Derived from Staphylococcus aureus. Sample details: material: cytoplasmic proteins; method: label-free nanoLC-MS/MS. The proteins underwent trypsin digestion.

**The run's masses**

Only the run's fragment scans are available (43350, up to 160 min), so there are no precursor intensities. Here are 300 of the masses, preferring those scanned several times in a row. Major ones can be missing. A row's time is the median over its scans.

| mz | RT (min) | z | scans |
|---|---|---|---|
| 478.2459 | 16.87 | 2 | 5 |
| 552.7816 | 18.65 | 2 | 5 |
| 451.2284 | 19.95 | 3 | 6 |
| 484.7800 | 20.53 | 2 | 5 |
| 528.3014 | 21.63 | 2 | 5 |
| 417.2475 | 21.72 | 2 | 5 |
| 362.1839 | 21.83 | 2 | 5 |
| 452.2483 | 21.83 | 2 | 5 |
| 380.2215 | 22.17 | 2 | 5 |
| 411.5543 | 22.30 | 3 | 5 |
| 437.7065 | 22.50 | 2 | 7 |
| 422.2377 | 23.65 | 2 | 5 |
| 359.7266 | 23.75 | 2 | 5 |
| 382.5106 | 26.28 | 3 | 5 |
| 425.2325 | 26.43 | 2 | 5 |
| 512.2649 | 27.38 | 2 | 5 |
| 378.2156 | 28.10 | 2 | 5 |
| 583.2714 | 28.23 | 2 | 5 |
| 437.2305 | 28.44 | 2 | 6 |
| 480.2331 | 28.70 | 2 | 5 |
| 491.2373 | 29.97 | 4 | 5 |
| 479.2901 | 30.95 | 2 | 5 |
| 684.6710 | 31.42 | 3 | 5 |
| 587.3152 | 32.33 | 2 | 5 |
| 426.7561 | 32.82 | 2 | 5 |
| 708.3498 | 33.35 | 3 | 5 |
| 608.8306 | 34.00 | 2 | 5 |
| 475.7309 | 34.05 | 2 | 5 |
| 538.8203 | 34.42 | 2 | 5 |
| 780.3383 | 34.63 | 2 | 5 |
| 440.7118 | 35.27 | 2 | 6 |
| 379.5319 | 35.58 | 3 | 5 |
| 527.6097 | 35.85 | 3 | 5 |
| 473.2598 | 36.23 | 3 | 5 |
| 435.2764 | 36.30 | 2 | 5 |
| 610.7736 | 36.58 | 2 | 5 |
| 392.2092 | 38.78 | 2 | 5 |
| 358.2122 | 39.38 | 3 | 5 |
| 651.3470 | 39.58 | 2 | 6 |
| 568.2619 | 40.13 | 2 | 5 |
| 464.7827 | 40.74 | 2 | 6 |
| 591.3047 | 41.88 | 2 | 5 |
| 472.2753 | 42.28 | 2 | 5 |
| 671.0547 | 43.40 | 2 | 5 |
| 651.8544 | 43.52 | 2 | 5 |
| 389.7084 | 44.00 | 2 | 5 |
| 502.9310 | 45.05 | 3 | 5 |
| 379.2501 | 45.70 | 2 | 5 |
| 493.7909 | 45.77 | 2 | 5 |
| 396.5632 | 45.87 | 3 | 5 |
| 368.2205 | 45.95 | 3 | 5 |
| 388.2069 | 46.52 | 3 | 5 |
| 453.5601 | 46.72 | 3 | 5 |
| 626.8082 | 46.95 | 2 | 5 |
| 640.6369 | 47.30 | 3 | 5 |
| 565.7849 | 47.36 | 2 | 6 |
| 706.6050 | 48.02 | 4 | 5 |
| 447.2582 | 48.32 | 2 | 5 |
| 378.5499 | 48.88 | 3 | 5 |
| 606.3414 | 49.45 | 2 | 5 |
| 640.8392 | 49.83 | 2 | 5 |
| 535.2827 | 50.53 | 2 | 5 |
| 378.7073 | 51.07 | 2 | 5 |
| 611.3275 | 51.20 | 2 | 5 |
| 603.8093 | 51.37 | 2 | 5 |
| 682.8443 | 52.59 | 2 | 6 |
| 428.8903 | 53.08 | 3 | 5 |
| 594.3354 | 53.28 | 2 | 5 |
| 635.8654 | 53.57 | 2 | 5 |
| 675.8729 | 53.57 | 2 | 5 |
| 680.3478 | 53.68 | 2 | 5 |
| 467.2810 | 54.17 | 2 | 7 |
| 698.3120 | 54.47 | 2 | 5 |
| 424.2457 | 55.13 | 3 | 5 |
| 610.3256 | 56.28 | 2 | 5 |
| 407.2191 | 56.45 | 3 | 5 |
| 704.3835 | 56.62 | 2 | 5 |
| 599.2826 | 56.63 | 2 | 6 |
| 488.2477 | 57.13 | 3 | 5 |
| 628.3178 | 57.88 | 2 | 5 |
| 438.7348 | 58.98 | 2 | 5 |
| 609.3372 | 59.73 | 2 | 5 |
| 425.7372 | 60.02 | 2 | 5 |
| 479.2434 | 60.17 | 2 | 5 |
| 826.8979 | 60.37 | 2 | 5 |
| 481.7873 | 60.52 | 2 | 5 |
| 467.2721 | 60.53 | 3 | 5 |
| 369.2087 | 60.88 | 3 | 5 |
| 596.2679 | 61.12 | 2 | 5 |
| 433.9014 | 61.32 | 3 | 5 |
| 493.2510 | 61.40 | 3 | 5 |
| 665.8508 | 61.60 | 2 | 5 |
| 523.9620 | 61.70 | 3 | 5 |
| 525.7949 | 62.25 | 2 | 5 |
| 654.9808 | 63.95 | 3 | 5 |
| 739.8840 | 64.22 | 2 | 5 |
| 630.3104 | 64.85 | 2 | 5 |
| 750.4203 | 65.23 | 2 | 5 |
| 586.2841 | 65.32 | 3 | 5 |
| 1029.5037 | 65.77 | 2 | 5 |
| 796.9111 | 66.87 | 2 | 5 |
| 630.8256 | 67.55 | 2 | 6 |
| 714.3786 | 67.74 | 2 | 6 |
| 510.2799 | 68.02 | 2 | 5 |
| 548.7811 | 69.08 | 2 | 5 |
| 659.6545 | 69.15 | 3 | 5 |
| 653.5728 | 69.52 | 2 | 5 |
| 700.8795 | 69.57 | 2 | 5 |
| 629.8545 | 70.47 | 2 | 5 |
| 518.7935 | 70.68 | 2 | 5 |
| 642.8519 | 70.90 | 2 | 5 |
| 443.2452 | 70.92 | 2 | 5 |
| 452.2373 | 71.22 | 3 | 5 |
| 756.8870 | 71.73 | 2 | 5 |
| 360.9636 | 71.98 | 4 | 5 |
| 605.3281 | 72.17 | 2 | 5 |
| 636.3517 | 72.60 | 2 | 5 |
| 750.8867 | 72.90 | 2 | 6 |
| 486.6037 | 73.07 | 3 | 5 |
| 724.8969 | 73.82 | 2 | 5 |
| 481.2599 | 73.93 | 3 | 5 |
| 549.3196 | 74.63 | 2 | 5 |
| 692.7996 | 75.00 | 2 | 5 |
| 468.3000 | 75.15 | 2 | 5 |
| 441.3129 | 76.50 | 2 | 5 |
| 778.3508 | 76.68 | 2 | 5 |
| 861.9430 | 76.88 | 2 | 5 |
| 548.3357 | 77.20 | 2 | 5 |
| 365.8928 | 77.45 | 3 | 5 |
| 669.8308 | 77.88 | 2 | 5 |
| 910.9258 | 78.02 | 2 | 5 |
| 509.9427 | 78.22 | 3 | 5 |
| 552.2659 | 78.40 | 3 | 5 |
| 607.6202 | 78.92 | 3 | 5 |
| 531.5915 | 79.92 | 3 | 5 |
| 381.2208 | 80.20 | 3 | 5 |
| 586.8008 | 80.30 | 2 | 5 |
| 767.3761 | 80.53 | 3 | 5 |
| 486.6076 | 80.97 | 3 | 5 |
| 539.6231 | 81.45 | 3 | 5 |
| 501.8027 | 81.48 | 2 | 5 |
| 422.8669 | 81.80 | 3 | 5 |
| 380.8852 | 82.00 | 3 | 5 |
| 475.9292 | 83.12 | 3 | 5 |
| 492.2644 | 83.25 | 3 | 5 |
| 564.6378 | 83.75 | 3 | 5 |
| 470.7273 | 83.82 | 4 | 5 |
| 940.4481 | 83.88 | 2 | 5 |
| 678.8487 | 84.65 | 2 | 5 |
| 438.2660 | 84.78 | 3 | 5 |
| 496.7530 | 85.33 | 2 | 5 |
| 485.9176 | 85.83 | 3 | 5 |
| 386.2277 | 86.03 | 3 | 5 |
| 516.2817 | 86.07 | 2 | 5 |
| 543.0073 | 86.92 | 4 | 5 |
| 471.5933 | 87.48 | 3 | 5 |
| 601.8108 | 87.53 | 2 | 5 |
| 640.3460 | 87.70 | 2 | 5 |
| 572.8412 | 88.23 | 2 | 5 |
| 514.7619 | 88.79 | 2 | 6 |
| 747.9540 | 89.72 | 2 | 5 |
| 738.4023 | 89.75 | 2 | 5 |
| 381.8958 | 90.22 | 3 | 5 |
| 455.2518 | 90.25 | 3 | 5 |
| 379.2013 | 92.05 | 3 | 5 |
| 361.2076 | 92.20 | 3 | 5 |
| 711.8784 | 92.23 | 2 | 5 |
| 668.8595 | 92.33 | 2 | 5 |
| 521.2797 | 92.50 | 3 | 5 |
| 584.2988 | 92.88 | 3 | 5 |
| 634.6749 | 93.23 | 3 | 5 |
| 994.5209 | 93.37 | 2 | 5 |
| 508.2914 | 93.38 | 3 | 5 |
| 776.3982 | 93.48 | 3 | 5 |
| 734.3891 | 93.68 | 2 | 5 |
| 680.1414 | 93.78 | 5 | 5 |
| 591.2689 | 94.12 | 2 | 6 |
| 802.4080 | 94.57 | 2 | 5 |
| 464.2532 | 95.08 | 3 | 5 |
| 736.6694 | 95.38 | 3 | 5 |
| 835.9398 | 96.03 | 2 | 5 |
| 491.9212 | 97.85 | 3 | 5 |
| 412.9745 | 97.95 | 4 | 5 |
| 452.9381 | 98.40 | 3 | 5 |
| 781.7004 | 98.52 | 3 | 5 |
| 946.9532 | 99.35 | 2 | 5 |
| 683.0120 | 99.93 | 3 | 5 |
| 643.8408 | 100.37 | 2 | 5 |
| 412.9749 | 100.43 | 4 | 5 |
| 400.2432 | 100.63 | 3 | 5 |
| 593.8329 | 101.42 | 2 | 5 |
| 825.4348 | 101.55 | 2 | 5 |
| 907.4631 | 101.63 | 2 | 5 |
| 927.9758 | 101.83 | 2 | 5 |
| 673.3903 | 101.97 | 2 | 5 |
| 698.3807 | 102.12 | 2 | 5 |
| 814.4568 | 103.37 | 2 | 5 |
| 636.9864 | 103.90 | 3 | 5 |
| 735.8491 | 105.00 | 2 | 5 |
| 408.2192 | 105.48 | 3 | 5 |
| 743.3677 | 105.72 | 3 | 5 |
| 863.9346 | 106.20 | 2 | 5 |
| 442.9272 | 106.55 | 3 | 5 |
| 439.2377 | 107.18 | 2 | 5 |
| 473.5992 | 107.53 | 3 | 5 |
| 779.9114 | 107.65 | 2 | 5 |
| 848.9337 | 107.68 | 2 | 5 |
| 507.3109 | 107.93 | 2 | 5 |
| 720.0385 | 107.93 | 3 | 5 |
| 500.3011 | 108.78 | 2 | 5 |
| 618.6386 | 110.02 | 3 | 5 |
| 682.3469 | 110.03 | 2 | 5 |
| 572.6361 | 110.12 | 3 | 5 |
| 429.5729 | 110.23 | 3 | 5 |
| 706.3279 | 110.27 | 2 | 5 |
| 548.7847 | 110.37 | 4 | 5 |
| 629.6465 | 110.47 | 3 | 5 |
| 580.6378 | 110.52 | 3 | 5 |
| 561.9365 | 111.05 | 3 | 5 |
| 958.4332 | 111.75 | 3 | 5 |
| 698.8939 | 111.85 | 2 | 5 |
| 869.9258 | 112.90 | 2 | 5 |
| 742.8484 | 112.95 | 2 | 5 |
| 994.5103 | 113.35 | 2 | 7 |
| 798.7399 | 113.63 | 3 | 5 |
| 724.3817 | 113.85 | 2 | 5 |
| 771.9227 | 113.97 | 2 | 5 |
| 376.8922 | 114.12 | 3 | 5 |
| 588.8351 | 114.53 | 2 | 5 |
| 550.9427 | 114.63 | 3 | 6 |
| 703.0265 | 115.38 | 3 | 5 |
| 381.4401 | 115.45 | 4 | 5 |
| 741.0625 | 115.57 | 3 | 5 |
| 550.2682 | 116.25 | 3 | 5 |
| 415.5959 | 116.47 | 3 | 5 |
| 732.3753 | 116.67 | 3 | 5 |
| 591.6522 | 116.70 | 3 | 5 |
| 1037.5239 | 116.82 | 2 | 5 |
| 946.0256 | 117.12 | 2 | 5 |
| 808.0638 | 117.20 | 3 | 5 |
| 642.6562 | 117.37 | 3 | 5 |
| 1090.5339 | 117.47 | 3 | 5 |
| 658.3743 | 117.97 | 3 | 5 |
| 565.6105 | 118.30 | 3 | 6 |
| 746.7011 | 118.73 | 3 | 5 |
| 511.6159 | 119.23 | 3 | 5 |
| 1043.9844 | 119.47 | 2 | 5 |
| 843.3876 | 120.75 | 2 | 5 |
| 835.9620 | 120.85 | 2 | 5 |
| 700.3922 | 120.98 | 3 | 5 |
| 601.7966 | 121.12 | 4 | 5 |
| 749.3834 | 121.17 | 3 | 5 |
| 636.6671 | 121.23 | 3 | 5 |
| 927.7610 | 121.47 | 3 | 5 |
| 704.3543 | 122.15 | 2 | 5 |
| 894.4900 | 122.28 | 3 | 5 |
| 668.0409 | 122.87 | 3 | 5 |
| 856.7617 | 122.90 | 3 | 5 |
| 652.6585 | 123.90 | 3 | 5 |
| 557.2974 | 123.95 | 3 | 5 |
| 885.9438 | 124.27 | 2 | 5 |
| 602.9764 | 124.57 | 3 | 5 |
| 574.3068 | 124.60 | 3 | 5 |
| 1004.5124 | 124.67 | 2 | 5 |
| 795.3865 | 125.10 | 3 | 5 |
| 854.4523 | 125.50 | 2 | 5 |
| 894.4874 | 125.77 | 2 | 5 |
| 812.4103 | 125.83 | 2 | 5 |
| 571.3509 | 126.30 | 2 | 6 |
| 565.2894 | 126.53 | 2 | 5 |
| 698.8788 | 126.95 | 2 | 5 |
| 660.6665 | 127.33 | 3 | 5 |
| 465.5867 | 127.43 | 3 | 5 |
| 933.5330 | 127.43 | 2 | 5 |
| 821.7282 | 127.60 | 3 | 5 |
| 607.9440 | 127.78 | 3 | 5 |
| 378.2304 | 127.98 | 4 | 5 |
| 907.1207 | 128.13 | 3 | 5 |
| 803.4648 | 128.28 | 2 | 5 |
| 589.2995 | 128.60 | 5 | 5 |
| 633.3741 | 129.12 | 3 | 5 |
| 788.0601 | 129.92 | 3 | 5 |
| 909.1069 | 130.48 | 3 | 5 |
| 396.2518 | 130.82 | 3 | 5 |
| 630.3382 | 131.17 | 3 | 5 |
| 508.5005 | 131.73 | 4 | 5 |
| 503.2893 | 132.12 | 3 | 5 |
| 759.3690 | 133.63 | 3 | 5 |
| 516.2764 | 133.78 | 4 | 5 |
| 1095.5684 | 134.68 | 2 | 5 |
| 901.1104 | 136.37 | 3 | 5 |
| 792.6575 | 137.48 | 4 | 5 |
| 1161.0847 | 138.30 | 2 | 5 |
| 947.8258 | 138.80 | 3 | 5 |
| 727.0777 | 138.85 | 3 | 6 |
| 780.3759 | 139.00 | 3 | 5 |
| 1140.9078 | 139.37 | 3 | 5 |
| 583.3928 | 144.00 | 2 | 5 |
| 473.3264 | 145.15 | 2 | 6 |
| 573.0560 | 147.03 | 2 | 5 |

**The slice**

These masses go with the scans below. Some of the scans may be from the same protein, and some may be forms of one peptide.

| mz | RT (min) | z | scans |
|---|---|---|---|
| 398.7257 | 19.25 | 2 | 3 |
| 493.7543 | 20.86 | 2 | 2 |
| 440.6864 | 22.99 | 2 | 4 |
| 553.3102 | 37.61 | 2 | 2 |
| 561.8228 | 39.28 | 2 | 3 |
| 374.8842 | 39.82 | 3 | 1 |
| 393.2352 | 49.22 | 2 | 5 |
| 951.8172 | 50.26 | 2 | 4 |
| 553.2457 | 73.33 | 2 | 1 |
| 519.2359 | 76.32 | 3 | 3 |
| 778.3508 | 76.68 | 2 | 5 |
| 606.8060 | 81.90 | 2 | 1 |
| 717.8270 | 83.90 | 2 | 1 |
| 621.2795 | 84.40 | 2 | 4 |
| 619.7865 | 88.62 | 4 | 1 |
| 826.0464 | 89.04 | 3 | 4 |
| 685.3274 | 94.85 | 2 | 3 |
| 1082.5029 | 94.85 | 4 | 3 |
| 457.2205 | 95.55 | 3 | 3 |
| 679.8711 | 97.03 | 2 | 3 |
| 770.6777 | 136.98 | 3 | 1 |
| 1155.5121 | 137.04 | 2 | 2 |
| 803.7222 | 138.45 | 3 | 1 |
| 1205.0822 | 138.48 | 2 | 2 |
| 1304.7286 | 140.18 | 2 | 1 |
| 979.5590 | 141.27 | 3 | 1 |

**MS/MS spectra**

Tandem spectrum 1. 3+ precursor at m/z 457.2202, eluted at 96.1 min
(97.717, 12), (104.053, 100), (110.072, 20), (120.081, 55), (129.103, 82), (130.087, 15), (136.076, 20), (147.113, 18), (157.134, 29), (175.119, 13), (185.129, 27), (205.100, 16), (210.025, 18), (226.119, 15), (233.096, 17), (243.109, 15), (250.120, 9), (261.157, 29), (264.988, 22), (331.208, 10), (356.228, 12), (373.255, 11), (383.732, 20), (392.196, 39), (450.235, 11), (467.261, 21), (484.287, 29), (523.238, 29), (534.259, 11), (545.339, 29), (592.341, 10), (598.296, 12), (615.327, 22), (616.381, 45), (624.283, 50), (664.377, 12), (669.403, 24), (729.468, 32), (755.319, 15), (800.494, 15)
Assigned peaks: 147.113 -> y1 | 261.157 -> y2 | 392.196 -> y3 | 523.238 -> y4 | 624.283 -> y5 | 755.319 -> y6 | 356.228 -> b3 | 484.287 -> b4 | 615.327 -> b5 | 129.103 -> y1-H2O | 130.087 -> y1-NH3 | 467.261 -> b4-NH3 | 598.296 -> b5-NH3 | 104.053 -> immonium M
Peptide: KINQMMTMMNK, probability 0.99
Source protein: UPF0154 protein SAV1343 (SAV1343, P67290)

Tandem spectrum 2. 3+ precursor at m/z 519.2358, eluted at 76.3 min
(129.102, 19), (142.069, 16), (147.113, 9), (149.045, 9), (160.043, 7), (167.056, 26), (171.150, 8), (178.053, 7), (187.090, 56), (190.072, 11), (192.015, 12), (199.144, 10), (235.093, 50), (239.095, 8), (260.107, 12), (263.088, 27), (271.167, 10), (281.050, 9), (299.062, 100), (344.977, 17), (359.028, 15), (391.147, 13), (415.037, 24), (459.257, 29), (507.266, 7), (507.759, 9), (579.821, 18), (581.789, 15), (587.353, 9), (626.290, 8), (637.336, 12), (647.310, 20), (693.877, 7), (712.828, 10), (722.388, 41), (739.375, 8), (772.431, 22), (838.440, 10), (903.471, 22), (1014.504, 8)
Assigned peaks: 147.113 -> y1 | 459.257 -> y4 | 587.353 -> y5 | 772.431 -> y7 | 903.471 -> y8 | 581.789 -> y10++ | 647.310 -> y11++ | 712.828 -> y12++ | 263.088 -> b2 | 129.102 -> y1-H2O | 1014.504 -> y9-NH3 | 507.266 -> y9-H2O++ | 507.759 -> y9-NH3++ | 235.093 -> a2 | 391.147 -> int(MMQ)
Peptide: MMMMQMGQKPSQK, probability 0.99
Source protein: UPF0154 protein SAV1343 (SAV1343, P67290)

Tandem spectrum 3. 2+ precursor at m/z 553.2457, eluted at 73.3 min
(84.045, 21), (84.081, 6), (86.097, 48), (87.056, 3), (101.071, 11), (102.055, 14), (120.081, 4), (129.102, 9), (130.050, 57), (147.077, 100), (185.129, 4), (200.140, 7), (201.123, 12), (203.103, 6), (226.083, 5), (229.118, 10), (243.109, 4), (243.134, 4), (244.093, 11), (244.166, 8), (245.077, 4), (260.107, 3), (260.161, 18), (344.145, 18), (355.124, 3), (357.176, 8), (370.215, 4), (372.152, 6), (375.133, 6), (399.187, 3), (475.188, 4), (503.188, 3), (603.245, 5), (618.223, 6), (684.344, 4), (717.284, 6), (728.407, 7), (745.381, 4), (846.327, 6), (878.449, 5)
Assigned peaks: 147.077 -> y1 | 260.161 -> y2 | 229.118 -> b2 | 344.145 -> b3 | 475.188 -> b4 | 603.245 -> b5 | 717.284 -> b6 | 846.327 -> b7 | 130.050 -> y1-NH3 | 243.134 -> y2-NH3 | 201.123 -> a2 | 226.083 -> int(NE-H2O) | 243.109 -> int(QN) | 244.093 -> int(NE) | 245.077 -> int(ED) | 260.107 -> int(MQ) | 357.176 -> int(NEL) | 372.152 -> int(QNE) | 375.133 -> int(DMQ) | 84.045 -> immonium E-H2O | 86.097 -> immonium L/I | 87.056 -> immonium N | 101.071 -> immonium Q | 102.055 -> immonium E
Peptide: VEDMQNELQ, probability 0.99
Source protein: N5-carboxyaminoimidazole ribonucleotide mutase (purE, A0A0H3JQY2)

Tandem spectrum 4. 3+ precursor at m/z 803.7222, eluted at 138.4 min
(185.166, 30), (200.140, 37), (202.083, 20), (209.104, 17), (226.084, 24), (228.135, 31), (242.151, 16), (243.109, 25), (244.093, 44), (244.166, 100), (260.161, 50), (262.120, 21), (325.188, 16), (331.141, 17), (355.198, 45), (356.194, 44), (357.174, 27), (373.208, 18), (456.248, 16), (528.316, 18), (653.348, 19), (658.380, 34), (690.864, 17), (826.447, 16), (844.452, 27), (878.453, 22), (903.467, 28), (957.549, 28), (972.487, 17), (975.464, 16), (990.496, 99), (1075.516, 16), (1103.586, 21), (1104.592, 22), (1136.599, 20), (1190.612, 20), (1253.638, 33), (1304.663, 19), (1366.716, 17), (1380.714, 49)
Assigned peaks: 260.161 -> y2 | 228.135 -> b2 | 356.194 -> b3 | 1075.516 -> b18++ | 242.151 -> y2-H2O | 200.140 -> a2
Peptide: LNQYESSLIQKVEDMQNELQ, probability 0.60
Source protein: N5-carboxyaminoimidazole ribonucleotide mutase (purE, A0A0H3JQY2), if the peptide is right
Looks chimeric with: TANKIQTSIFNSISNMTAIEPK, charge 3, m/z 803.43; its peaks: 244.166 -> y2 | 373.208 -> y3 | 528.316 -> b5 | 658.380 -> y6 | 844.452 -> b8 | 903.467 -> y8 | 990.496 -> y9 | 1103.586 -> y10 | 1190.612 -> y11 | 1304.663 -> y12

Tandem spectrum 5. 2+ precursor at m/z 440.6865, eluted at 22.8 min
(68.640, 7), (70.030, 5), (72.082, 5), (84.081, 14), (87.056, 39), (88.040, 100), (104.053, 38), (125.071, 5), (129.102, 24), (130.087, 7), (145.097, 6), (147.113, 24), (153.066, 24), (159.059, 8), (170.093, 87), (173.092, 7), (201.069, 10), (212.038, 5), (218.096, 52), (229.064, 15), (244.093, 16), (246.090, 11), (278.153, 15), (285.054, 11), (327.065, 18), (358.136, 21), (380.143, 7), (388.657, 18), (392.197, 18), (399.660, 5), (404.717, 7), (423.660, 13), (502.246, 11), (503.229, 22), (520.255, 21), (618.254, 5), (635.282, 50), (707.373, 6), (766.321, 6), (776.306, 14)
Assigned peaks: 147.113 -> y1 | 278.153 -> y2 | 392.197 -> y3 | 520.255 -> y4 | 635.282 -> y5 | 766.321 -> y6 | 246.090 -> b2 | 129.102 -> y1-H2O | 130.087 -> y1-NH3 | 502.246 -> y4-H2O | 503.229 -> y4-NH3 | 618.254 -> y5-NH3 | 229.064 -> b2-NH3 | 87.056 -> a1 | 218.096 -> a2 | 244.093 -> int(DQ) | 358.136 -> int(DQN) | 84.081 -> immonium K-NH3 | 88.040 -> immonium D | 104.053 -> immonium M
Peptide: NMDQNMK, probability 0.99
Source protein: UPF0154 protein SAV1343 (SAV1343, P67290)

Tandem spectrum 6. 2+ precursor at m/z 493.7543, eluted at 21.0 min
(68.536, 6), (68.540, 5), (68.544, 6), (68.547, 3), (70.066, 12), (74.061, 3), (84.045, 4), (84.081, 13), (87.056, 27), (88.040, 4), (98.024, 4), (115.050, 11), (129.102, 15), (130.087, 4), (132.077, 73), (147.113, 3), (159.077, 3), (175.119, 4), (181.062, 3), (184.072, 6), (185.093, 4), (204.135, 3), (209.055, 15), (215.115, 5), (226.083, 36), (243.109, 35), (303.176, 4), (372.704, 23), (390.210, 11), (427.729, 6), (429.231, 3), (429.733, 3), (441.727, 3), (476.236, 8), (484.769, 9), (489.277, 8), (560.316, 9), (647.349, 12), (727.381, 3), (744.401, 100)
Assigned peaks: 175.119 -> y1 | 303.176 -> y2 | 390.210 -> y3 | 489.277 -> y4 | 560.316 -> y5 | 647.349 -> y6 | 744.401 -> y7 | 372.704 -> y7++ | 243.109 -> b2 | 727.381 -> y7-NH3 | 427.729 -> y8-H2O++ | 226.083 -> b2-NH3 | 87.056 -> a1 | 215.115 -> a2 | 159.077 -> int(SA) | 185.093 -> int(PS) | 70.066 -> immonium P | 84.045 -> immonium Q-NH3
Peptide: NQPSAVSQR, probability 0.99
Source protein: Membrane protein (SAMEA1531725_01651, A0AAJ4YXE2)

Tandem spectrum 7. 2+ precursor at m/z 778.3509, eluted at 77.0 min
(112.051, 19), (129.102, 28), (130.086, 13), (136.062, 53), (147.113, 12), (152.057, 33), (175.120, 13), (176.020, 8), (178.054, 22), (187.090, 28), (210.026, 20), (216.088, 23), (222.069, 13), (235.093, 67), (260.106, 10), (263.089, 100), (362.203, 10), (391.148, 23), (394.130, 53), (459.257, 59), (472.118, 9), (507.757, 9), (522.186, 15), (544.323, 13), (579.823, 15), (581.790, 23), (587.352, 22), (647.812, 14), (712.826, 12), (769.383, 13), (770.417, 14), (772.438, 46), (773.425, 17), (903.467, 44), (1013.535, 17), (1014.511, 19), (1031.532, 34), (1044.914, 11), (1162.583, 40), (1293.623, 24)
The same neutral mass as scan 2, in a different charge state. Shared peaks include that scan's b2, y1, y4, y5, y7, y8, y10++ and y12++.
Assigned peaks: 147.113 -> y1 | 362.203 -> y3 | 459.257 -> y4 | 587.352 -> y5 | 772.438 -> y7 | 903.467 -> y8 | 1031.532 -> y9 | 1162.583 -> y10 | 581.790 -> y10++ | 1293.623 -> y11 | 712.826 -> y12++ | 263.089 -> b2 | 394.130 -> b3 | 129.102 -> y1-H2O | 130.086 -> y1-NH3 | 1014.511 -> y9-NH3 | 507.757 -> y9-NH3++ | 235.093 -> a2 | 260.106 -> int(MQ) | 391.148 -> int(MMQ) | 522.186 -> int(MMMQ)
Peptide: MMMMQMGQKPSQK, probability 0.99
Source protein: UPF0154 protein SAV1343 (SAV1343, P67290)

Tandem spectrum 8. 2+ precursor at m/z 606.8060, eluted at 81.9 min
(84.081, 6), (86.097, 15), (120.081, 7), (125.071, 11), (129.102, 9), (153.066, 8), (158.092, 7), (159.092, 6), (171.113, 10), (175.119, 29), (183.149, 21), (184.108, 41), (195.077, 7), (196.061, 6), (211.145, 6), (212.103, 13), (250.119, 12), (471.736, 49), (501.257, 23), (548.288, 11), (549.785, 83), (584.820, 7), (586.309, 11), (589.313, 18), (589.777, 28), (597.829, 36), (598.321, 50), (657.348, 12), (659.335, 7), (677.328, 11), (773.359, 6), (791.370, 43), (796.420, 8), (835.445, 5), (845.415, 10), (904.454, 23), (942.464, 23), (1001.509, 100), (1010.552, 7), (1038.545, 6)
Assigned peaks: 175.119 -> y1 | 548.288 -> y4 | 677.328 -> y5 | 791.370 -> y6 | 904.454 -> y7 | 1001.509 -> y8 | 501.257 -> y8++ | 549.785 -> y9++ | 212.103 -> b2 | 158.092 -> y1-NH3 | 773.359 -> y6-H2O | 195.077 -> b2-NH3 | 184.108 -> a2 | 183.149 -> int(PI-CO) | 211.145 -> int(PI) | 86.097 -> immonium L/I
Peptide: NPPINEEMLR, probability 0.99
Source protein: UPF0154 protein SAV1343 (SAV1343, P67290)

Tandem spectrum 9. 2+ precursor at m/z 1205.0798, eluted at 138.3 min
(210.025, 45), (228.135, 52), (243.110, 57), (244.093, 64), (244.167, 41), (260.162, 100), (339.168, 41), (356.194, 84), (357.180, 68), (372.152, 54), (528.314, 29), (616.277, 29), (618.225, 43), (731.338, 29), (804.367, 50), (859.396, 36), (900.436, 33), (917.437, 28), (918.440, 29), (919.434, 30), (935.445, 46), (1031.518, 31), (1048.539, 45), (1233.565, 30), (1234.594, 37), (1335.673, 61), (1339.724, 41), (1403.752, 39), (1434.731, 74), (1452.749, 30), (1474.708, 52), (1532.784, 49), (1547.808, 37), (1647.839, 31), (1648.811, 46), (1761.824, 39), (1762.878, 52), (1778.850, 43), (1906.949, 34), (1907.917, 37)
Against scan 3, the neutral mass is about 1303.67 Da heavier. The peaks in common include that scan's y2. Moved by the same mass: scan 3's b2 to 1532.784 (b13 here), b3 to 1647.839 (b14 here), b4 to 1778.850 (b15 here), b5 to 1906.949 (b16 here).
Assigned peaks: 260.162 -> y2 | 1233.565 -> y10 | 1474.708 -> y12 | 228.135 -> b2 | 356.194 -> b3 | 935.445 -> b8 | 1048.539 -> b9 | 1403.752 -> b12 | 1532.784 -> b13 | 1647.839 -> b14 | 1778.850 -> b15 | 1906.949 -> b16 | 339.168 -> b3-NH3 | 804.367 -> b7-H2O | 917.437 -> b8-H2O | 1031.518 -> b9-NH3 | 1761.824 -> b15-NH3 | 243.110 -> int(NQ) | 244.093 -> int(NE) | 357.180 -> int(NEL) | 372.152 -> int(QNE) | 918.440 -> b8-H2O M+1
Peptide: LNQYESSLIQKVEDMQNELQ, probability 0.99
Source protein: N5-carboxyaminoimidazole ribonucleotide mutase (purE, A0A0H3JQY2)

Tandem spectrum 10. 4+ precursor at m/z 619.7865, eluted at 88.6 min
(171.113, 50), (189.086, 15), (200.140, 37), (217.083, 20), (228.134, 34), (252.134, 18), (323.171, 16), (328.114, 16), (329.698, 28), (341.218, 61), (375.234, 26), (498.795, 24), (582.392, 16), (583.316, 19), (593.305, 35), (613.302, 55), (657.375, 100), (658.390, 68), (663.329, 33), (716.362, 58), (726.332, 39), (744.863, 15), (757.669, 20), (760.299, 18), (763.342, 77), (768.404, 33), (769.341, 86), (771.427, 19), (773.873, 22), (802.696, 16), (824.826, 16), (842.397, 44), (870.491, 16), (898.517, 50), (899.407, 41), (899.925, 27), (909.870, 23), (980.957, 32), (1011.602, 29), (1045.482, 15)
Assigned peaks: 375.234 -> y3 | 658.390 -> y6 | 329.698 -> y6++ | 716.362 -> y12++ | 773.873 -> y13++ | 842.397 -> y14++ | 899.407 -> y15++ | 980.957 -> y16++ | 1045.482 -> y17++ | 726.332 -> y18+++ | 769.341 -> y19+++ | 171.113 -> b2 | 909.870 -> b15++
Peptide: AVESEYNHDERTEEEPSVLSR, probability 0.99
Source protein: Membrane protein (SAMEA1531725_01651, A0AAJ4YXE2)
Looks chimeric with: NLLLQPPMKGK, charge 2, m/z 619.87; its peaks: 228.134 -> b2 | 341.218 -> b3 | 657.375 -> y6 | 898.517 -> y8 | 1011.602 -> y9

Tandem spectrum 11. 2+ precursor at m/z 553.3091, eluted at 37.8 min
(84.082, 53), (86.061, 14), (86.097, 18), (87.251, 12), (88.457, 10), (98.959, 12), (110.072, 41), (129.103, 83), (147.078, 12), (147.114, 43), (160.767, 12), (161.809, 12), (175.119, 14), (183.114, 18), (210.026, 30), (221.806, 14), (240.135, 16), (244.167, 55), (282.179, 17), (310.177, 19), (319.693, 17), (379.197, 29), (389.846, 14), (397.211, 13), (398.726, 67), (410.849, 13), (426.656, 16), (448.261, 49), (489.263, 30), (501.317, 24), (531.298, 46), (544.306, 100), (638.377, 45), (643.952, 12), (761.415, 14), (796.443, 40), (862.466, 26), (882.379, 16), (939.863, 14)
Assigned peaks: 147.114 -> y1 | 244.167 -> y2 | 501.317 -> y4 | 638.377 -> y5 | 319.693 -> y5++ | 796.443 -> y7 | 398.726 -> y7++ | 448.261 -> y8++ | 310.177 -> b3 | 397.211 -> b4 | 761.415 -> b7 | 862.466 -> b8 | 129.103 -> y1-H2O | 379.197 -> b4-H2O | 183.114 -> a2 | 282.179 -> a3 | 544.306 -> parent-H2O++ | 84.082 -> immonium K-NH3 | 110.072 -> immonium H
Peptide: (-17.03)-QVVSAHRTPK, probability 0.99
Source protein: N5-carboxyaminoimidazole ribonucleotide mutase (purE, A0A0H3JQY2)

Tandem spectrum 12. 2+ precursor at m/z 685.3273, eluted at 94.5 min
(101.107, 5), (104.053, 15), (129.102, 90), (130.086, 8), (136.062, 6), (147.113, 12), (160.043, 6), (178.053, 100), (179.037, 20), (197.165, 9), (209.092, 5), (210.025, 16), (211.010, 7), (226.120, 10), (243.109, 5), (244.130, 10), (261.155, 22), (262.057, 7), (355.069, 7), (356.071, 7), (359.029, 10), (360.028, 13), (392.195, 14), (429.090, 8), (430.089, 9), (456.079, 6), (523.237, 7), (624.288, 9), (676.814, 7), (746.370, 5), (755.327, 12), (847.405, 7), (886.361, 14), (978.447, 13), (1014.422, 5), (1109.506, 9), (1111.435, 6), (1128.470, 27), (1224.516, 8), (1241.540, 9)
The same neutral mass as scan 1, at another charge, but 2 min earlier. Recurring here: scan 1's y1, y2, y3, y4, y5 and y6.
Assigned peaks: 147.113 -> y1 | 261.155 -> y2 | 392.195 -> y3 | 523.237 -> y4 | 624.288 -> y5 | 755.327 -> y6 | 886.361 -> y7 | 1014.422 -> y8 | 1128.470 -> y9 | 1241.540 -> y10 | 746.370 -> b6 | 847.405 -> b7 | 978.447 -> b8 | 1109.506 -> b9 | 129.102 -> y1-H2O | 130.086 -> y1-NH3 | 244.130 -> y2-NH3 | 1111.435 -> y9-NH3 | 1224.516 -> y10-NH3 | 101.107 -> a1 | 676.814 -> parent-NH3++ | 104.053 -> immonium M
Peptide: KINQMMTMMNK, probability 0.99
Source protein: UPF0154 protein SAV1343 (SAV1343, P67290)

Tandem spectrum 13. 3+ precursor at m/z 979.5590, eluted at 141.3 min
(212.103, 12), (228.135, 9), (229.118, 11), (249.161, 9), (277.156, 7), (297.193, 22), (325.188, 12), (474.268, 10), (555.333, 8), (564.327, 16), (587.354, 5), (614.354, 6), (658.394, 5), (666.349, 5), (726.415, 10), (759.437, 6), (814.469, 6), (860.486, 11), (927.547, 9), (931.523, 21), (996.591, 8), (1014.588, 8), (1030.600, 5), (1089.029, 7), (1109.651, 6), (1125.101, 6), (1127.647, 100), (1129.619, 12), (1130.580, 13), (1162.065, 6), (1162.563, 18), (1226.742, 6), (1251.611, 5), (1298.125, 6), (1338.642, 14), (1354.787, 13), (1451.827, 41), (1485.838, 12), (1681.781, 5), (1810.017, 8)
Assigned peaks: 474.268 -> y6 | 587.354 -> y7 | 658.394 -> y8 | 759.437 -> y9 | 860.486 -> y10 | 931.523 -> y11 | 1030.600 -> y12 | 1451.827 -> y17 | 726.415 -> y17++ | 614.354 -> b6 | 814.469 -> b8 | 927.547 -> b9 | 1014.588 -> b10 | 1226.742 -> b12 | 1354.787 -> b13 | 1485.838 -> b14 | 1810.017 -> b18 | 996.591 -> b10-H2O | 1109.651 -> b11-H2O | 555.333 -> b11-H2O++ | 212.103 -> int(PGG) | 228.135 -> int(VQ) | 229.118 -> int(ID) | 325.188 -> int(PGGI)
Peptide: SLKGIDSLLSIVQMPGGIPVATTAIGAAGAK, probability 0.70; SLKGLDSLLSIVQMPGGIPVATTAIGAAGAK, probability 0.25
Source protein: N5-carboxyaminoimidazole ribonucleotide mutase (purE, A0A0H3JQY2)

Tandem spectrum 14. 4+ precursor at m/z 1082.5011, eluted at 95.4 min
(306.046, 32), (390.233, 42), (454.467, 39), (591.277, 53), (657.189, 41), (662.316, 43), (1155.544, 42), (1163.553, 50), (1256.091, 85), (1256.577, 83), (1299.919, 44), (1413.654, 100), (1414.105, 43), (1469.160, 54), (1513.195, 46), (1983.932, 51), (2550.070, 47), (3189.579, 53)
Assigned peaks: no ion series assigned
Peptide: not identified

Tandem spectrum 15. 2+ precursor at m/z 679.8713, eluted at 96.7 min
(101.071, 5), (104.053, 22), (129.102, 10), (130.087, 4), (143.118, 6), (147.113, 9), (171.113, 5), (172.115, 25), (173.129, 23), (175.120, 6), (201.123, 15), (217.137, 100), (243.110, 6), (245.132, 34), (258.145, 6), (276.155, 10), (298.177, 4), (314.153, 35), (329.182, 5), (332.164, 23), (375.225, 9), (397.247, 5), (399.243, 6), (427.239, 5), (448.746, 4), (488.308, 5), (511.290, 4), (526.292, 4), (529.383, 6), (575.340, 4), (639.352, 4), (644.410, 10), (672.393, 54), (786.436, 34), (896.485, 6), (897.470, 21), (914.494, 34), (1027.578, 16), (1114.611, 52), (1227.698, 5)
Assigned peaks: 147.113 -> y1 | 276.155 -> y2 | 375.225 -> y3 | 488.308 -> y4 | 575.340 -> y5 | 672.393 -> y6 | 786.436 -> y7 | 914.494 -> y8 | 1027.578 -> y9 | 1114.611 -> y10 | 1227.698 -> y11 | 245.132 -> b2 | 332.164 -> b3 | 129.102 -> y1-H2O | 130.087 -> y1-NH3 | 258.145 -> y2-H2O | 896.485 -> y8-H2O | 897.470 -> y8-NH3 | 448.746 -> y8-H2O++ | 314.153 -> b3-H2O | 427.239 -> b4-H2O | 217.137 -> a2 | 173.129 -> int(LS-CO) | 201.123 -> int(LS) | 243.110 -> int(QN) | 298.177 -> int(PSL) | 329.182 -> int(SIQ) | 397.247 -> int(PSLV) | 101.071 -> immonium Q | 104.053 -> immonium M
Peptide: MLSIQNPSLVEK, probability 0.99
Source protein: N5-carboxyaminoimidazole ribonucleotide mutase (purE, A0A0H3JQY2)

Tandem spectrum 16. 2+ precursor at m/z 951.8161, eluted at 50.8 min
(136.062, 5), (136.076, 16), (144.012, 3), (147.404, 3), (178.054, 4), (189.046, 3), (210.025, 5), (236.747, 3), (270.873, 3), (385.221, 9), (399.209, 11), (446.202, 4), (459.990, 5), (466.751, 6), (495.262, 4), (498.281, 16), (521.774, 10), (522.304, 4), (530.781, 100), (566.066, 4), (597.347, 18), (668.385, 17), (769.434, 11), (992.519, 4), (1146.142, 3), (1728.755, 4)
Assigned peaks: no ion series assigned
Peptide: unknown

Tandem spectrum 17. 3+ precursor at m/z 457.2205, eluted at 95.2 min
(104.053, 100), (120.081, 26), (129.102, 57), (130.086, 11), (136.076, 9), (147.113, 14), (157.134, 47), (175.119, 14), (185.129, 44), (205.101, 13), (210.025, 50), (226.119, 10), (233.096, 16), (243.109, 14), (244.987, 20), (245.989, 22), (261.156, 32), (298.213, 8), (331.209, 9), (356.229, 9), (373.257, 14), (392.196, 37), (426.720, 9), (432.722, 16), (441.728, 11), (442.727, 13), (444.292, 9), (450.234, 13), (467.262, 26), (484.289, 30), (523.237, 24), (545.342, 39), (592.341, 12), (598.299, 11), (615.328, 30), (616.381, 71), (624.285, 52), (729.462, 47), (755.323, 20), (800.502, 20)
Same neutral mass as scan 12, in a different charge state. Shared peaks include that scan's y1, y2, y3, y4, y5 and y6.
Assigned peaks: 147.113 -> y1 | 261.156 -> y2 | 392.196 -> y3 | 523.237 -> y4 | 624.285 -> y5 | 755.323 -> y6 | 356.229 -> b3 | 484.289 -> b4 | 615.328 -> b5 | 129.102 -> y1-H2O | 130.086 -> y1-NH3 | 467.262 -> b4-NH3 | 598.299 -> b5-NH3 | 104.053 -> immonium M
Peptide: KINQMMTMMNK, probability 0.99
Source protein: UPF0154 protein SAV1343 (SAV1343, P67290)

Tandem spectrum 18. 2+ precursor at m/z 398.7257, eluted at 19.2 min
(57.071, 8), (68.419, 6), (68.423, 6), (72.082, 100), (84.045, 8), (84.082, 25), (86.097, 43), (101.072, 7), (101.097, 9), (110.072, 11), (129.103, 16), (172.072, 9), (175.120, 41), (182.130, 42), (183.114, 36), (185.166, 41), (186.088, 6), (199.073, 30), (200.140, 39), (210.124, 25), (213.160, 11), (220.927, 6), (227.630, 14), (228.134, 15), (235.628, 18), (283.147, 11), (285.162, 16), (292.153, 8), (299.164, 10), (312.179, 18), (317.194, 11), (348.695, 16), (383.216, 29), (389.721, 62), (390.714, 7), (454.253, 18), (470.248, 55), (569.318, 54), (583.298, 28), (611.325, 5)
Assigned peaks: 175.120 -> y1 | 312.179 -> y2 | 383.216 -> y3 | 470.248 -> y4 | 235.628 -> y4++ | 569.318 -> y5 | 285.162 -> y5++ | 228.134 -> b2 | 210.124 -> b2-H2O | 101.072 -> a1 | 200.140 -> a2 | 389.721 -> parent-H2O++ | 72.082 -> immonium V | 84.045 -> immonium Q-NH3 | 110.072 -> immonium H
Peptide: QVVSAHR, probability 0.99
Source protein: N5-carboxyaminoimidazole ribonucleotide mutase (purE, A0A0H3JQY2)

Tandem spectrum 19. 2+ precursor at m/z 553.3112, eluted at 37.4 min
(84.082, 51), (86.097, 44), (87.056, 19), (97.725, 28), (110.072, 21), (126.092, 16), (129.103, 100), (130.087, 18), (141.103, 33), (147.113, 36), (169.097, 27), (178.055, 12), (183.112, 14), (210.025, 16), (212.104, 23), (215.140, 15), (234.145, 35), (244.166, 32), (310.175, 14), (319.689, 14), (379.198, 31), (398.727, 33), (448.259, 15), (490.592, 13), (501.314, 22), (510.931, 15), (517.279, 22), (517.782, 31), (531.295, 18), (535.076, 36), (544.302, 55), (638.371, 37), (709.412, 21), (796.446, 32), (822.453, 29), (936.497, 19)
Same precursor as scan 11 and at about the same time. The peaks in common include that scan's y1, y2, y4, y5, y5++, y7, y7++ and y8++.
Assigned peaks: 147.113 -> y1 | 244.166 -> y2 | 501.314 -> y4 | 638.371 -> y5 | 319.689 -> y5++ | 709.412 -> y6 | 796.446 -> y7 | 398.727 -> y7++ | 448.259 -> y8++ | 310.175 -> b3 | 129.103 -> y1-H2O | 130.087 -> y1-NH3 | 379.198 -> b4-H2O | 183.112 -> a2 | 544.302 -> parent-H2O++ | 84.082 -> immonium K-NH3 | 110.072 -> immonium H
Peptide: (-17.03)-QVVSAHRTPK, probability 0.99
Source protein: N5-carboxyaminoimidazole ribonucleotide mutase (purE, A0A0H3JQY2)

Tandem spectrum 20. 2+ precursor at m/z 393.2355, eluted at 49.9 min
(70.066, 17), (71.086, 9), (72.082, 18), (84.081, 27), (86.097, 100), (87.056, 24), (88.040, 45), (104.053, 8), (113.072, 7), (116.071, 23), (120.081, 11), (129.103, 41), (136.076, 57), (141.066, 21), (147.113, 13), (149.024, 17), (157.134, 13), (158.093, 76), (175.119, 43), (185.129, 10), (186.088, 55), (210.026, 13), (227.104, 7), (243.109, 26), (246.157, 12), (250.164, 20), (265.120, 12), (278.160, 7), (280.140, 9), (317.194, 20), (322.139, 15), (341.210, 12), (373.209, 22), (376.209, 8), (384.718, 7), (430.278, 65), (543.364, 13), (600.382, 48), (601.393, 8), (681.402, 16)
Assigned peaks: 175.119 -> y1 | 246.157 -> y2 | 317.194 -> y3 | 430.278 -> y4 | 543.364 -> y5 | 600.382 -> y6 | 186.088 -> b2 | 243.109 -> b3 | 87.056 -> a1 | 158.093 -> a2 | 384.718 -> parent-NH3++ | 157.134 -> int(LA-CO) | 185.129 -> int(LA) | 86.097 -> immonium L/I
Peptide: NAGILAAR, probability 0.99
Source protein: N5-carboxyaminoimidazole ribonucleotide mutase (purE, A0A0H3JQY2)

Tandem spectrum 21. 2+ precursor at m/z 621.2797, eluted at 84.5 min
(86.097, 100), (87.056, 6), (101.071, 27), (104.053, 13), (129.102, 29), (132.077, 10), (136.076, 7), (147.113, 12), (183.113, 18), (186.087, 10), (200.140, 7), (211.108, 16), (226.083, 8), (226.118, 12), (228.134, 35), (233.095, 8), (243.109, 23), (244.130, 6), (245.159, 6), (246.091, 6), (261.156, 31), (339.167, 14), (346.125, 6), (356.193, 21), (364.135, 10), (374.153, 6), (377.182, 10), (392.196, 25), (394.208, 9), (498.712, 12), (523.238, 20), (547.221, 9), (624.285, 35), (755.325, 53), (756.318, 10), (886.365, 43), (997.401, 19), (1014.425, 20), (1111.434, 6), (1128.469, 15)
Relative to scan 1, the neutral mass is about 128.09 Da lighter. Shared peaks include that scan's y1, y2, y3, y4, y5 and y6. Moved by the same mass: that scan's b3 to 228.134 (b2 here), b4 to 356.193 (b3 here).
Assigned peaks: 147.113 -> y1 | 261.156 -> y2 | 392.196 -> y3 | 523.238 -> y4 | 624.285 -> y5 | 755.325 -> y6 | 886.365 -> y7 | 1014.425 -> y8 | 1128.469 -> y9 | 228.134 -> b2 | 356.193 -> b3 | 129.102 -> y1-H2O | 244.130 -> y2-NH3 | 997.401 -> y8-NH3 | 498.712 -> y8-H2O++ | 1111.434 -> y9-NH3 | 211.108 -> b2-NH3 | 339.167 -> b3-NH3 | 200.140 -> a2 | 233.095 -> int(MT) | 243.109 -> int(NQ) | 246.091 -> int(MN) | 346.125 -> int(MMT-H2O) | 364.135 -> int(MMT) | 86.097 -> immonium L/I | 87.056 -> immonium N | 101.071 -> immonium Q | 104.053 -> immonium M
Peptide: INQMMTMMNK, probability 0.99
Source protein: UPF0154 protein SAV1343 (SAV1343, P67290)

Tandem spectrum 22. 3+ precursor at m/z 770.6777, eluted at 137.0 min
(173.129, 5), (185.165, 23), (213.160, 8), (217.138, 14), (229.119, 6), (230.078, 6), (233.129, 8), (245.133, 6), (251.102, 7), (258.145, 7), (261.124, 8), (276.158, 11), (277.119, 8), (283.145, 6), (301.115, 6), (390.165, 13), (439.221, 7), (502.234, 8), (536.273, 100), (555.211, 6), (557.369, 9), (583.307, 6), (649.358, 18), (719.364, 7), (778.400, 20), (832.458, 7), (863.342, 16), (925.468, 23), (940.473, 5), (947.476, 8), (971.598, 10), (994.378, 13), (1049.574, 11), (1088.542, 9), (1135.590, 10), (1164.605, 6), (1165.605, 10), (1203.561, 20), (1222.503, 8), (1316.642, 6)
Assigned peaks: 276.158 -> y2 | 439.221 -> y3 | 536.273 -> y4 | 649.358 -> y5 | 778.400 -> y6 | 925.468 -> y7 | 1088.542 -> y8 | 1203.561 -> y9 | 1316.642 -> y10 | 245.133 -> b2 | 502.234 -> b4 | 863.342 -> b7 | 994.378 -> b8 | 1222.503 -> b10 | 258.145 -> y2-H2O | 217.138 -> a2 | 229.119 -> int(LD) | 233.129 -> int(PY-CO) | 261.124 -> int(PY) | 277.119 -> int(FE) | 390.165 -> int(PYE) | 555.211 -> int(DYFE)
Peptide: IMQESC(+57.02)NMLDYFEIPYEK, probability 0.99
Source protein: N5-carboxyaminoimidazole ribonucleotide mutase (purE, A0A0H3JQY2)

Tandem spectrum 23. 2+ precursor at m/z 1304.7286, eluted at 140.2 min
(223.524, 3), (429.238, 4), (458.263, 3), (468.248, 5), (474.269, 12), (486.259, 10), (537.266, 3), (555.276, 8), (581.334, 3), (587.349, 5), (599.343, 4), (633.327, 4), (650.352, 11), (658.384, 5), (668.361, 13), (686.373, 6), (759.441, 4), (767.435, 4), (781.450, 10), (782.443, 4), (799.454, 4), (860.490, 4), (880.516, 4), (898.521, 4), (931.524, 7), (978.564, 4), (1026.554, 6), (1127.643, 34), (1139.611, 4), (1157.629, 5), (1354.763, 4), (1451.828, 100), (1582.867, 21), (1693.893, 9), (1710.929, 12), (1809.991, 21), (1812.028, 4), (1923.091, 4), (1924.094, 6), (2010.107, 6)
Assigned peaks: 474.269 -> y6 | 587.349 -> y7 | 658.384 -> y8 | 759.441 -> y9 | 860.490 -> y10 | 931.524 -> y11 | 1127.643 -> y13 | 1354.763 -> y16 | 1451.828 -> y17 | 1582.867 -> y18 | 1710.929 -> y19 | 1809.991 -> y20 | 1923.091 -> y21 | 2010.107 -> y22 | 486.259 -> b5 | 599.343 -> b6 | 686.373 -> b7 | 799.454 -> b8 | 898.521 -> b9 | 1157.629 -> b11 | 1693.893 -> y19-NH3 | 468.248 -> b5-H2O | 581.334 -> b6-H2O | 668.361 -> b7-H2O | 781.450 -> b8-H2O | 880.516 -> b9-H2O | 1139.611 -> b11-H2O | 458.263 -> a5 | 429.238 -> int(IDSL) | 1924.094 -> y21 M+1
Peptide: GIDSLLSIVQMPGGIPVATTAIGAAGAK, probability 0.70; GLDSLLSIVQMPGGIPVATTAIGAAGAK, probability 0.25
Source protein: N5-carboxyaminoimidazole ribonucleotide mutase (purE, A0A0H3JQY2)

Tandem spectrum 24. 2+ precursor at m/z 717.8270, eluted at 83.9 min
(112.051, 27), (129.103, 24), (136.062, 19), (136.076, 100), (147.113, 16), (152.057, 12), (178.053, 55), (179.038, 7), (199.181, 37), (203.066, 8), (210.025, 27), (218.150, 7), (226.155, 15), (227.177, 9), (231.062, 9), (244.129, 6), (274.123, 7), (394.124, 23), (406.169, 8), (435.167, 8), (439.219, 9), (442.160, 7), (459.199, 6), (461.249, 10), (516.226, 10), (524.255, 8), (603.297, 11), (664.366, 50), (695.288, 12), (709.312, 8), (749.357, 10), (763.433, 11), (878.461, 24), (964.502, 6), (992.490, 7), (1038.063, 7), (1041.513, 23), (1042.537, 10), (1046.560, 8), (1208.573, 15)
Assigned peaks: 147.113 -> y1 | 439.219 -> y3 | 664.366 -> y5 | 763.433 -> y6 | 878.461 -> y7 | 231.062 -> b2 | 394.124 -> b3 | 129.103 -> y1-H2O | 203.066 -> a2 | 709.312 -> parent-NH3++ | 226.155 -> int(PK) | 442.160 -> int(DYY) | 136.076 -> immonium Y
Peptide: DDYYDVPKYEK, probability 0.99
Source protein: Membrane protein (SAMEA1531725_01651, A0AAJ4YXE2)

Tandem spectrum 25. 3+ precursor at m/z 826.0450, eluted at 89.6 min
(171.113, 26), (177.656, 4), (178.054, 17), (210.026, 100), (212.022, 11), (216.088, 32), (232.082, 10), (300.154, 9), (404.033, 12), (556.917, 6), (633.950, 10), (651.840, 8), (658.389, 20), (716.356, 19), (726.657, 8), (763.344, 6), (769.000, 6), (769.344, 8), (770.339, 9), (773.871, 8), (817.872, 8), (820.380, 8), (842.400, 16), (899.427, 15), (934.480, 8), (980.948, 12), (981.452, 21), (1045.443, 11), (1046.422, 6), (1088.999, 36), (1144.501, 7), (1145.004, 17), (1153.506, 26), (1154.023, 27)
The same neutral mass as scan 10, at another charge. Recurring here: scan 10's b2, y6, y12++, y13++, y14++, y15++, y16++ and y19+++.
Assigned peaks: 658.389 -> y6 | 651.840 -> y11++ | 716.356 -> y12++ | 773.871 -> y13++ | 842.400 -> y14++ | 899.427 -> y15++ | 980.948 -> y16++ | 1088.999 -> y18++ | 1153.506 -> y19++ | 769.344 -> y19+++ | 171.113 -> b2 | 300.154 -> b3 | 1144.501 -> y19-H2O++ | 1145.004 -> y19-NH3++ | 820.380 -> parent-NH3+++ | 981.452 -> y16++ M+1
Peptide: AVESEYNHDERTEEEPSVLSR, probability 0.90
Source protein: Membrane protein (SAMEA1531725_01651, A0AAJ4YXE2)

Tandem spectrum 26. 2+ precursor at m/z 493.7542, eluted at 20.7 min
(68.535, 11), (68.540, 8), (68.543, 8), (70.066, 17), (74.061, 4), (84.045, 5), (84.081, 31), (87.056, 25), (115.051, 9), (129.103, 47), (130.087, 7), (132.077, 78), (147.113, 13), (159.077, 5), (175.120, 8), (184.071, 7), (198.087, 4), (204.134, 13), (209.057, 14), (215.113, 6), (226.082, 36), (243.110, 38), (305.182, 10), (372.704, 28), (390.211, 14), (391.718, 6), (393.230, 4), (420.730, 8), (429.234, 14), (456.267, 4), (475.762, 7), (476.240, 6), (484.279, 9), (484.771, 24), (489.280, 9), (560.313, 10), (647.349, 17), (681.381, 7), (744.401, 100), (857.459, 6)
Same precursor as scan 6 and at about the same time. Recurring here: scan 6's b2, y1, y3, y4, y5, y6, y7 and y7++.
Assigned peaks: 175.120 -> y1 | 390.211 -> y3 | 489.280 -> y4 | 560.313 -> y5 | 647.349 -> y6 | 744.401 -> y7 | 372.704 -> y7++ | 243.110 -> b2 | 226.082 -> b2-NH3 | 87.056 -> a1 | 215.113 -> a2 | 159.077 -> int(SA) | 70.066 -> immonium P | 84.045 -> immonium Q-NH3
Peptide: NQPSAVSQR, probability 0.99
Source protein: Membrane protein (SAMEA1531725_01651, A0AAJ4YXE2)

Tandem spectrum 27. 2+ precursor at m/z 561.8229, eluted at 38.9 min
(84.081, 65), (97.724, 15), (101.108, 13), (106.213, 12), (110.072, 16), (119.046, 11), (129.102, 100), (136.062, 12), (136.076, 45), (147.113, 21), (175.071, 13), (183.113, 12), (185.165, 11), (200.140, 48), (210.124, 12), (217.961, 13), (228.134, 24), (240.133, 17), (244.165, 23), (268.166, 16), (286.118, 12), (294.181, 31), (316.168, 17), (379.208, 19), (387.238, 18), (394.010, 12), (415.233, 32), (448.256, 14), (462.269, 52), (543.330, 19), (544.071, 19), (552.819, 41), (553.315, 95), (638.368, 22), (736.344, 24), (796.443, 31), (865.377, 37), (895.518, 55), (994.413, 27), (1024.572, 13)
Relative to scan 19, this peptide measures about 17.02 Da heavier. The peaks in common include that scan's y1, y2, y5, y7 and y8++.
Assigned peaks: 147.113 -> y1 | 244.165 -> y2 | 638.368 -> y5 | 796.443 -> y7 | 895.518 -> y8 | 448.256 -> y8++ | 228.134 -> b2 | 129.102 -> y1-H2O | 210.124 -> b2-H2O | 200.140 -> a2 | 552.819 -> parent-H2O++ | 553.315 -> parent-NH3++ | 84.081 -> immonium K-NH3 | 101.108 -> immonium K | 110.072 -> immonium H
Peptide: QVVSAHRTPK, probability 0.99
Source protein: N5-carboxyaminoimidazole ribonucleotide mutase (purE, A0A0H3JQY2)

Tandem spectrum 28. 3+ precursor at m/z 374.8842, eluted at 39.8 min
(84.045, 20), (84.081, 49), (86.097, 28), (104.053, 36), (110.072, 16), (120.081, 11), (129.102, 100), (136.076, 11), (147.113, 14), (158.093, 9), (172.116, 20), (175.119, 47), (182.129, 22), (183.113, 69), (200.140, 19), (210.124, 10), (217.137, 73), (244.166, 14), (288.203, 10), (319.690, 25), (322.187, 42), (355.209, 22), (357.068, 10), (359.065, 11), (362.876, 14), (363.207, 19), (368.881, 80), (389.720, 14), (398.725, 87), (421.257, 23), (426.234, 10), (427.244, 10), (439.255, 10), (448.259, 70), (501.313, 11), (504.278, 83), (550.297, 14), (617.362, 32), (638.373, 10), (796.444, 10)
Same neutral mass as scan 27, in a different charge state. The peaks in common include that scan's y1, y2, y5, y7 and y8++.
Assigned peaks: 147.113 -> y1 | 244.166 -> y2 | 501.313 -> y4 | 638.373 -> y5 | 319.690 -> y5++ | 355.209 -> y6++ | 796.444 -> y7 | 398.725 -> y7++ | 448.259 -> y8++ | 389.720 -> b7++ | 129.102 -> y1-H2O | 439.255 -> y8-H2O++ | 210.124 -> b2-H2O | 200.140 -> a2 | 368.881 -> parent-H2O+++ | 84.045 -> immonium Q-NH3 | 84.081 -> immonium K-NH3 | 110.072 -> immonium H
Peptide: QVVSAHRTPK, probability 0.99
Source protein: N5-carboxyaminoimidazole ribonucleotide mutase (purE, A0A0H3JQY2)

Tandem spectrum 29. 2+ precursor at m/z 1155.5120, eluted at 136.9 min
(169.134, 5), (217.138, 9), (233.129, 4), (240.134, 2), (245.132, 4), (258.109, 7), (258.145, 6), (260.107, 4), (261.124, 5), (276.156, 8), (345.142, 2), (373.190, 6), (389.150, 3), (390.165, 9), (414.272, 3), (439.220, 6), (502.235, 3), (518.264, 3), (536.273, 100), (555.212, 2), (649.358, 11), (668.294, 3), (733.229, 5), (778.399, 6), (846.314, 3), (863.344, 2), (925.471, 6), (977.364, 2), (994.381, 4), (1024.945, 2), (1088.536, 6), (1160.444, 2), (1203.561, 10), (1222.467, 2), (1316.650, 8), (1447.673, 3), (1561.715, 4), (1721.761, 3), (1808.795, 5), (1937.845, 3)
The same neutral mass as scan 22, in a different charge state and at about the same time. Shared peaks include scan 22's y3, y4, y5, y6, y7, y8, y9 and y10.
Assigned peaks: 276.156 -> y2 | 439.220 -> y3 | 536.273 -> y4 | 649.358 -> y5 | 778.399 -> y6 | 925.471 -> y7 | 1088.536 -> y8 | 1203.561 -> y9 | 1316.650 -> y10 | 1447.673 -> y11 | 1721.761 -> y13 | 1808.795 -> y14 | 1937.845 -> y15 | 245.132 -> b2 | 373.190 -> b3 | 502.235 -> b4 | 863.344 -> b7 | 994.381 -> b8 | 258.145 -> y2-H2O | 518.264 -> y4-H2O | 1024.945 -> y16-NH3++ | 846.314 -> b7-NH3 | 977.364 -> b8-NH3 | 217.138 -> a2 | 233.129 -> int(PY-CO) | 258.109 -> int(QE) | 260.107 -> int(MQ) | 261.124 -> int(PY) | 345.142 -> int(QES) | 389.150 -> int(MQE) | 390.165 -> int(PYE) | 555.212 -> int(DYFE)
Peptide: IMQESC(+57.02)NMLDYFEIPYEK, probability 0.99
Source protein: N5-carboxyaminoimidazole ribonucleotide mutase (purE, A0A0H3JQY2)

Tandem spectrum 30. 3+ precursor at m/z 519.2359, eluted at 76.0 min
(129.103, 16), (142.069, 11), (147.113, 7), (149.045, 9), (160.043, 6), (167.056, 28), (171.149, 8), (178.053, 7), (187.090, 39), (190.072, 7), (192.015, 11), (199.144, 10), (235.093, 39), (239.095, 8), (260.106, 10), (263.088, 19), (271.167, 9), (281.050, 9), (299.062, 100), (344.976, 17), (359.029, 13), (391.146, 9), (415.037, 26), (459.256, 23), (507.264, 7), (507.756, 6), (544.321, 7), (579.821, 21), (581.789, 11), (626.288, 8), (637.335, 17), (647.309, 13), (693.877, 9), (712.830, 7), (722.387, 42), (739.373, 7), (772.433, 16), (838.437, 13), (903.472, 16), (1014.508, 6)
Same precursor as scan 2 and at about the same time. Recurring here: scan 2's b2, y1, y4, y7, y8, y10++, y11++ and y12++.
Assigned peaks: 147.113 -> y1 | 459.256 -> y4 | 772.433 -> y7 | 903.472 -> y8 | 581.789 -> y10++ | 647.309 -> y11++ | 712.830 -> y12++ | 263.088 -> b2 | 129.103 -> y1-H2O | 1014.508 -> y9-NH3 | 507.264 -> y9-H2O++ | 507.756 -> y9-NH3++ | 235.093 -> a2 | 391.146 -> int(MMQ)
Peptide: MMMMQMGQKPSQK, probability 0.99
Source protein: UPF0154 protein SAV1343 (SAV1343, P67290)

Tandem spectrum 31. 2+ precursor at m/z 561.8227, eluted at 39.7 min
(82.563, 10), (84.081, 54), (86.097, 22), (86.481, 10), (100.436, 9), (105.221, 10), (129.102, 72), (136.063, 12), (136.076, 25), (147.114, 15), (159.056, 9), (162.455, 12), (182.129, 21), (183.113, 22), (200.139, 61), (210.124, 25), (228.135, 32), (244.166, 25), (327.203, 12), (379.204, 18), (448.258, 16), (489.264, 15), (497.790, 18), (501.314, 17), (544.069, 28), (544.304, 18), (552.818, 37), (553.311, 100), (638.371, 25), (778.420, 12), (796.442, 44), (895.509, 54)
The same neutral mass as scan 28, at another charge and at about the same time. Shared peaks include that scan's y1, y2, y4, y5, y7 and y8++.
Assigned peaks: 147.114 -> y1 | 244.166 -> y2 | 501.314 -> y4 | 638.371 -> y5 | 796.442 -> y7 | 895.509 -> y8 | 448.258 -> y8++ | 497.790 -> y9++ | 228.135 -> b2 | 327.203 -> b3 | 778.420 -> b7 | 129.102 -> y1-H2O | 210.124 -> b2-H2O | 200.139 -> a2 | 552.818 -> parent-H2O++ | 553.311 -> parent-NH3++ | 84.081 -> immonium K-NH3
Peptide: QVVSAHRTPK, probability 0.99
Source protein: N5-carboxyaminoimidazole ribonucleotide mutase (purE, A0A0H3JQY2)

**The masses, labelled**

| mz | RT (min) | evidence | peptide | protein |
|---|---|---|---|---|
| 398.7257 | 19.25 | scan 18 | QVVSAHR | purE |
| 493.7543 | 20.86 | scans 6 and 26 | NQPSAVSQR | Membrane protein (A0AAJ4YXE2) |
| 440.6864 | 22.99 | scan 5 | NMDQNMK | SAV1343 |
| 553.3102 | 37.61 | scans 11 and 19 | (-17.03)-QVVSAHRTPK | purE |
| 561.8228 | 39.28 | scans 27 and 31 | QVVSAHRTPK | purE |
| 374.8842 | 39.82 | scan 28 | QVVSAHRTPK | purE |
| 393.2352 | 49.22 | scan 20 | NAGILAAR | purE |
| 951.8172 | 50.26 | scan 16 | no label | - |
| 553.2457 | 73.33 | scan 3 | VEDMQNELQ | purE |
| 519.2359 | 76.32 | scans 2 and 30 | MMMMQMGQKPSQK | SAV1343 |
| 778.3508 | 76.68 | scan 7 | MMMMQMGQKPSQK | SAV1343 |
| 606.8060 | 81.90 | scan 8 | NPPINEEMLR | SAV1343 |
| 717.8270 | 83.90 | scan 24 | DDYYDVPKYEK | Membrane protein (A0AAJ4YXE2) |
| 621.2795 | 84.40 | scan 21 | INQMMTMMNK | SAV1343 |
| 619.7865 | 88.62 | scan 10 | AVESEYNHDERTEEEPSVLSR | Membrane protein (A0AAJ4YXE2) |
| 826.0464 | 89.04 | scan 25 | AVESEYNHDERTEEEPSVLSR | Membrane protein (A0AAJ4YXE2) |
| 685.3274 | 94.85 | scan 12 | KINQMMTMMNK | SAV1343 |
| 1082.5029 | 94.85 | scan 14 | no label | - |
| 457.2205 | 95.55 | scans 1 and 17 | KINQMMTMMNK | SAV1343 |
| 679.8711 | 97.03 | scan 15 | MLSIQNPSLVEK | purE |
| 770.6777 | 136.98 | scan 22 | IMQESC(+57.02)NMLDYFEIPYEK | purE |
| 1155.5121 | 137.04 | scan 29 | IMQESC(+57.02)NMLDYFEIPYEK | purE |
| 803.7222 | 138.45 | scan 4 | LNQYESSLIQKVEDMQNELQ (uncertain) | purE, if the peptide is right |
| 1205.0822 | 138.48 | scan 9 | LNQYESSLIQKVEDMQNELQ | purE |
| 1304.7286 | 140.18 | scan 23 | GIDSLLSIVQMPGGIPVATTAIGAAGAK (I or L uncertain) | purE |
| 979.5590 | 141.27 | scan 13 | SLKGIDSLLSIVQMPGGIPVATTAIGAAGAK (I or L uncertain) | purE |

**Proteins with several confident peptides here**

- Scans 1, 2, 5, 7, 8, 12, 17, 21 and 30: 5 peptides of UPF0154 protein SAV1343 (SAV1343, P67290). These scans cover residues 36-76 of its 80 residues.
- Scans 3, 9, 11, 13, 15, 18, 19, 20, 22, 23, 27, 28, 29 and 31: 9 peptides of N5-carboxyaminoimidazole ribonucleotide mutase (purE, A0A0H3JQY2). These scans cover residues 15-42 and 90-160 of its 160 residues. Scan 4 may belong here too.
- Scans 6, 10, 24, 25 and 26: 3 peptides of Membrane protein (SAMEA1531725_01651, A0AAJ4YXE2). These scans cover residues 183-193, 218-238 and 300-308 of its 339 residues.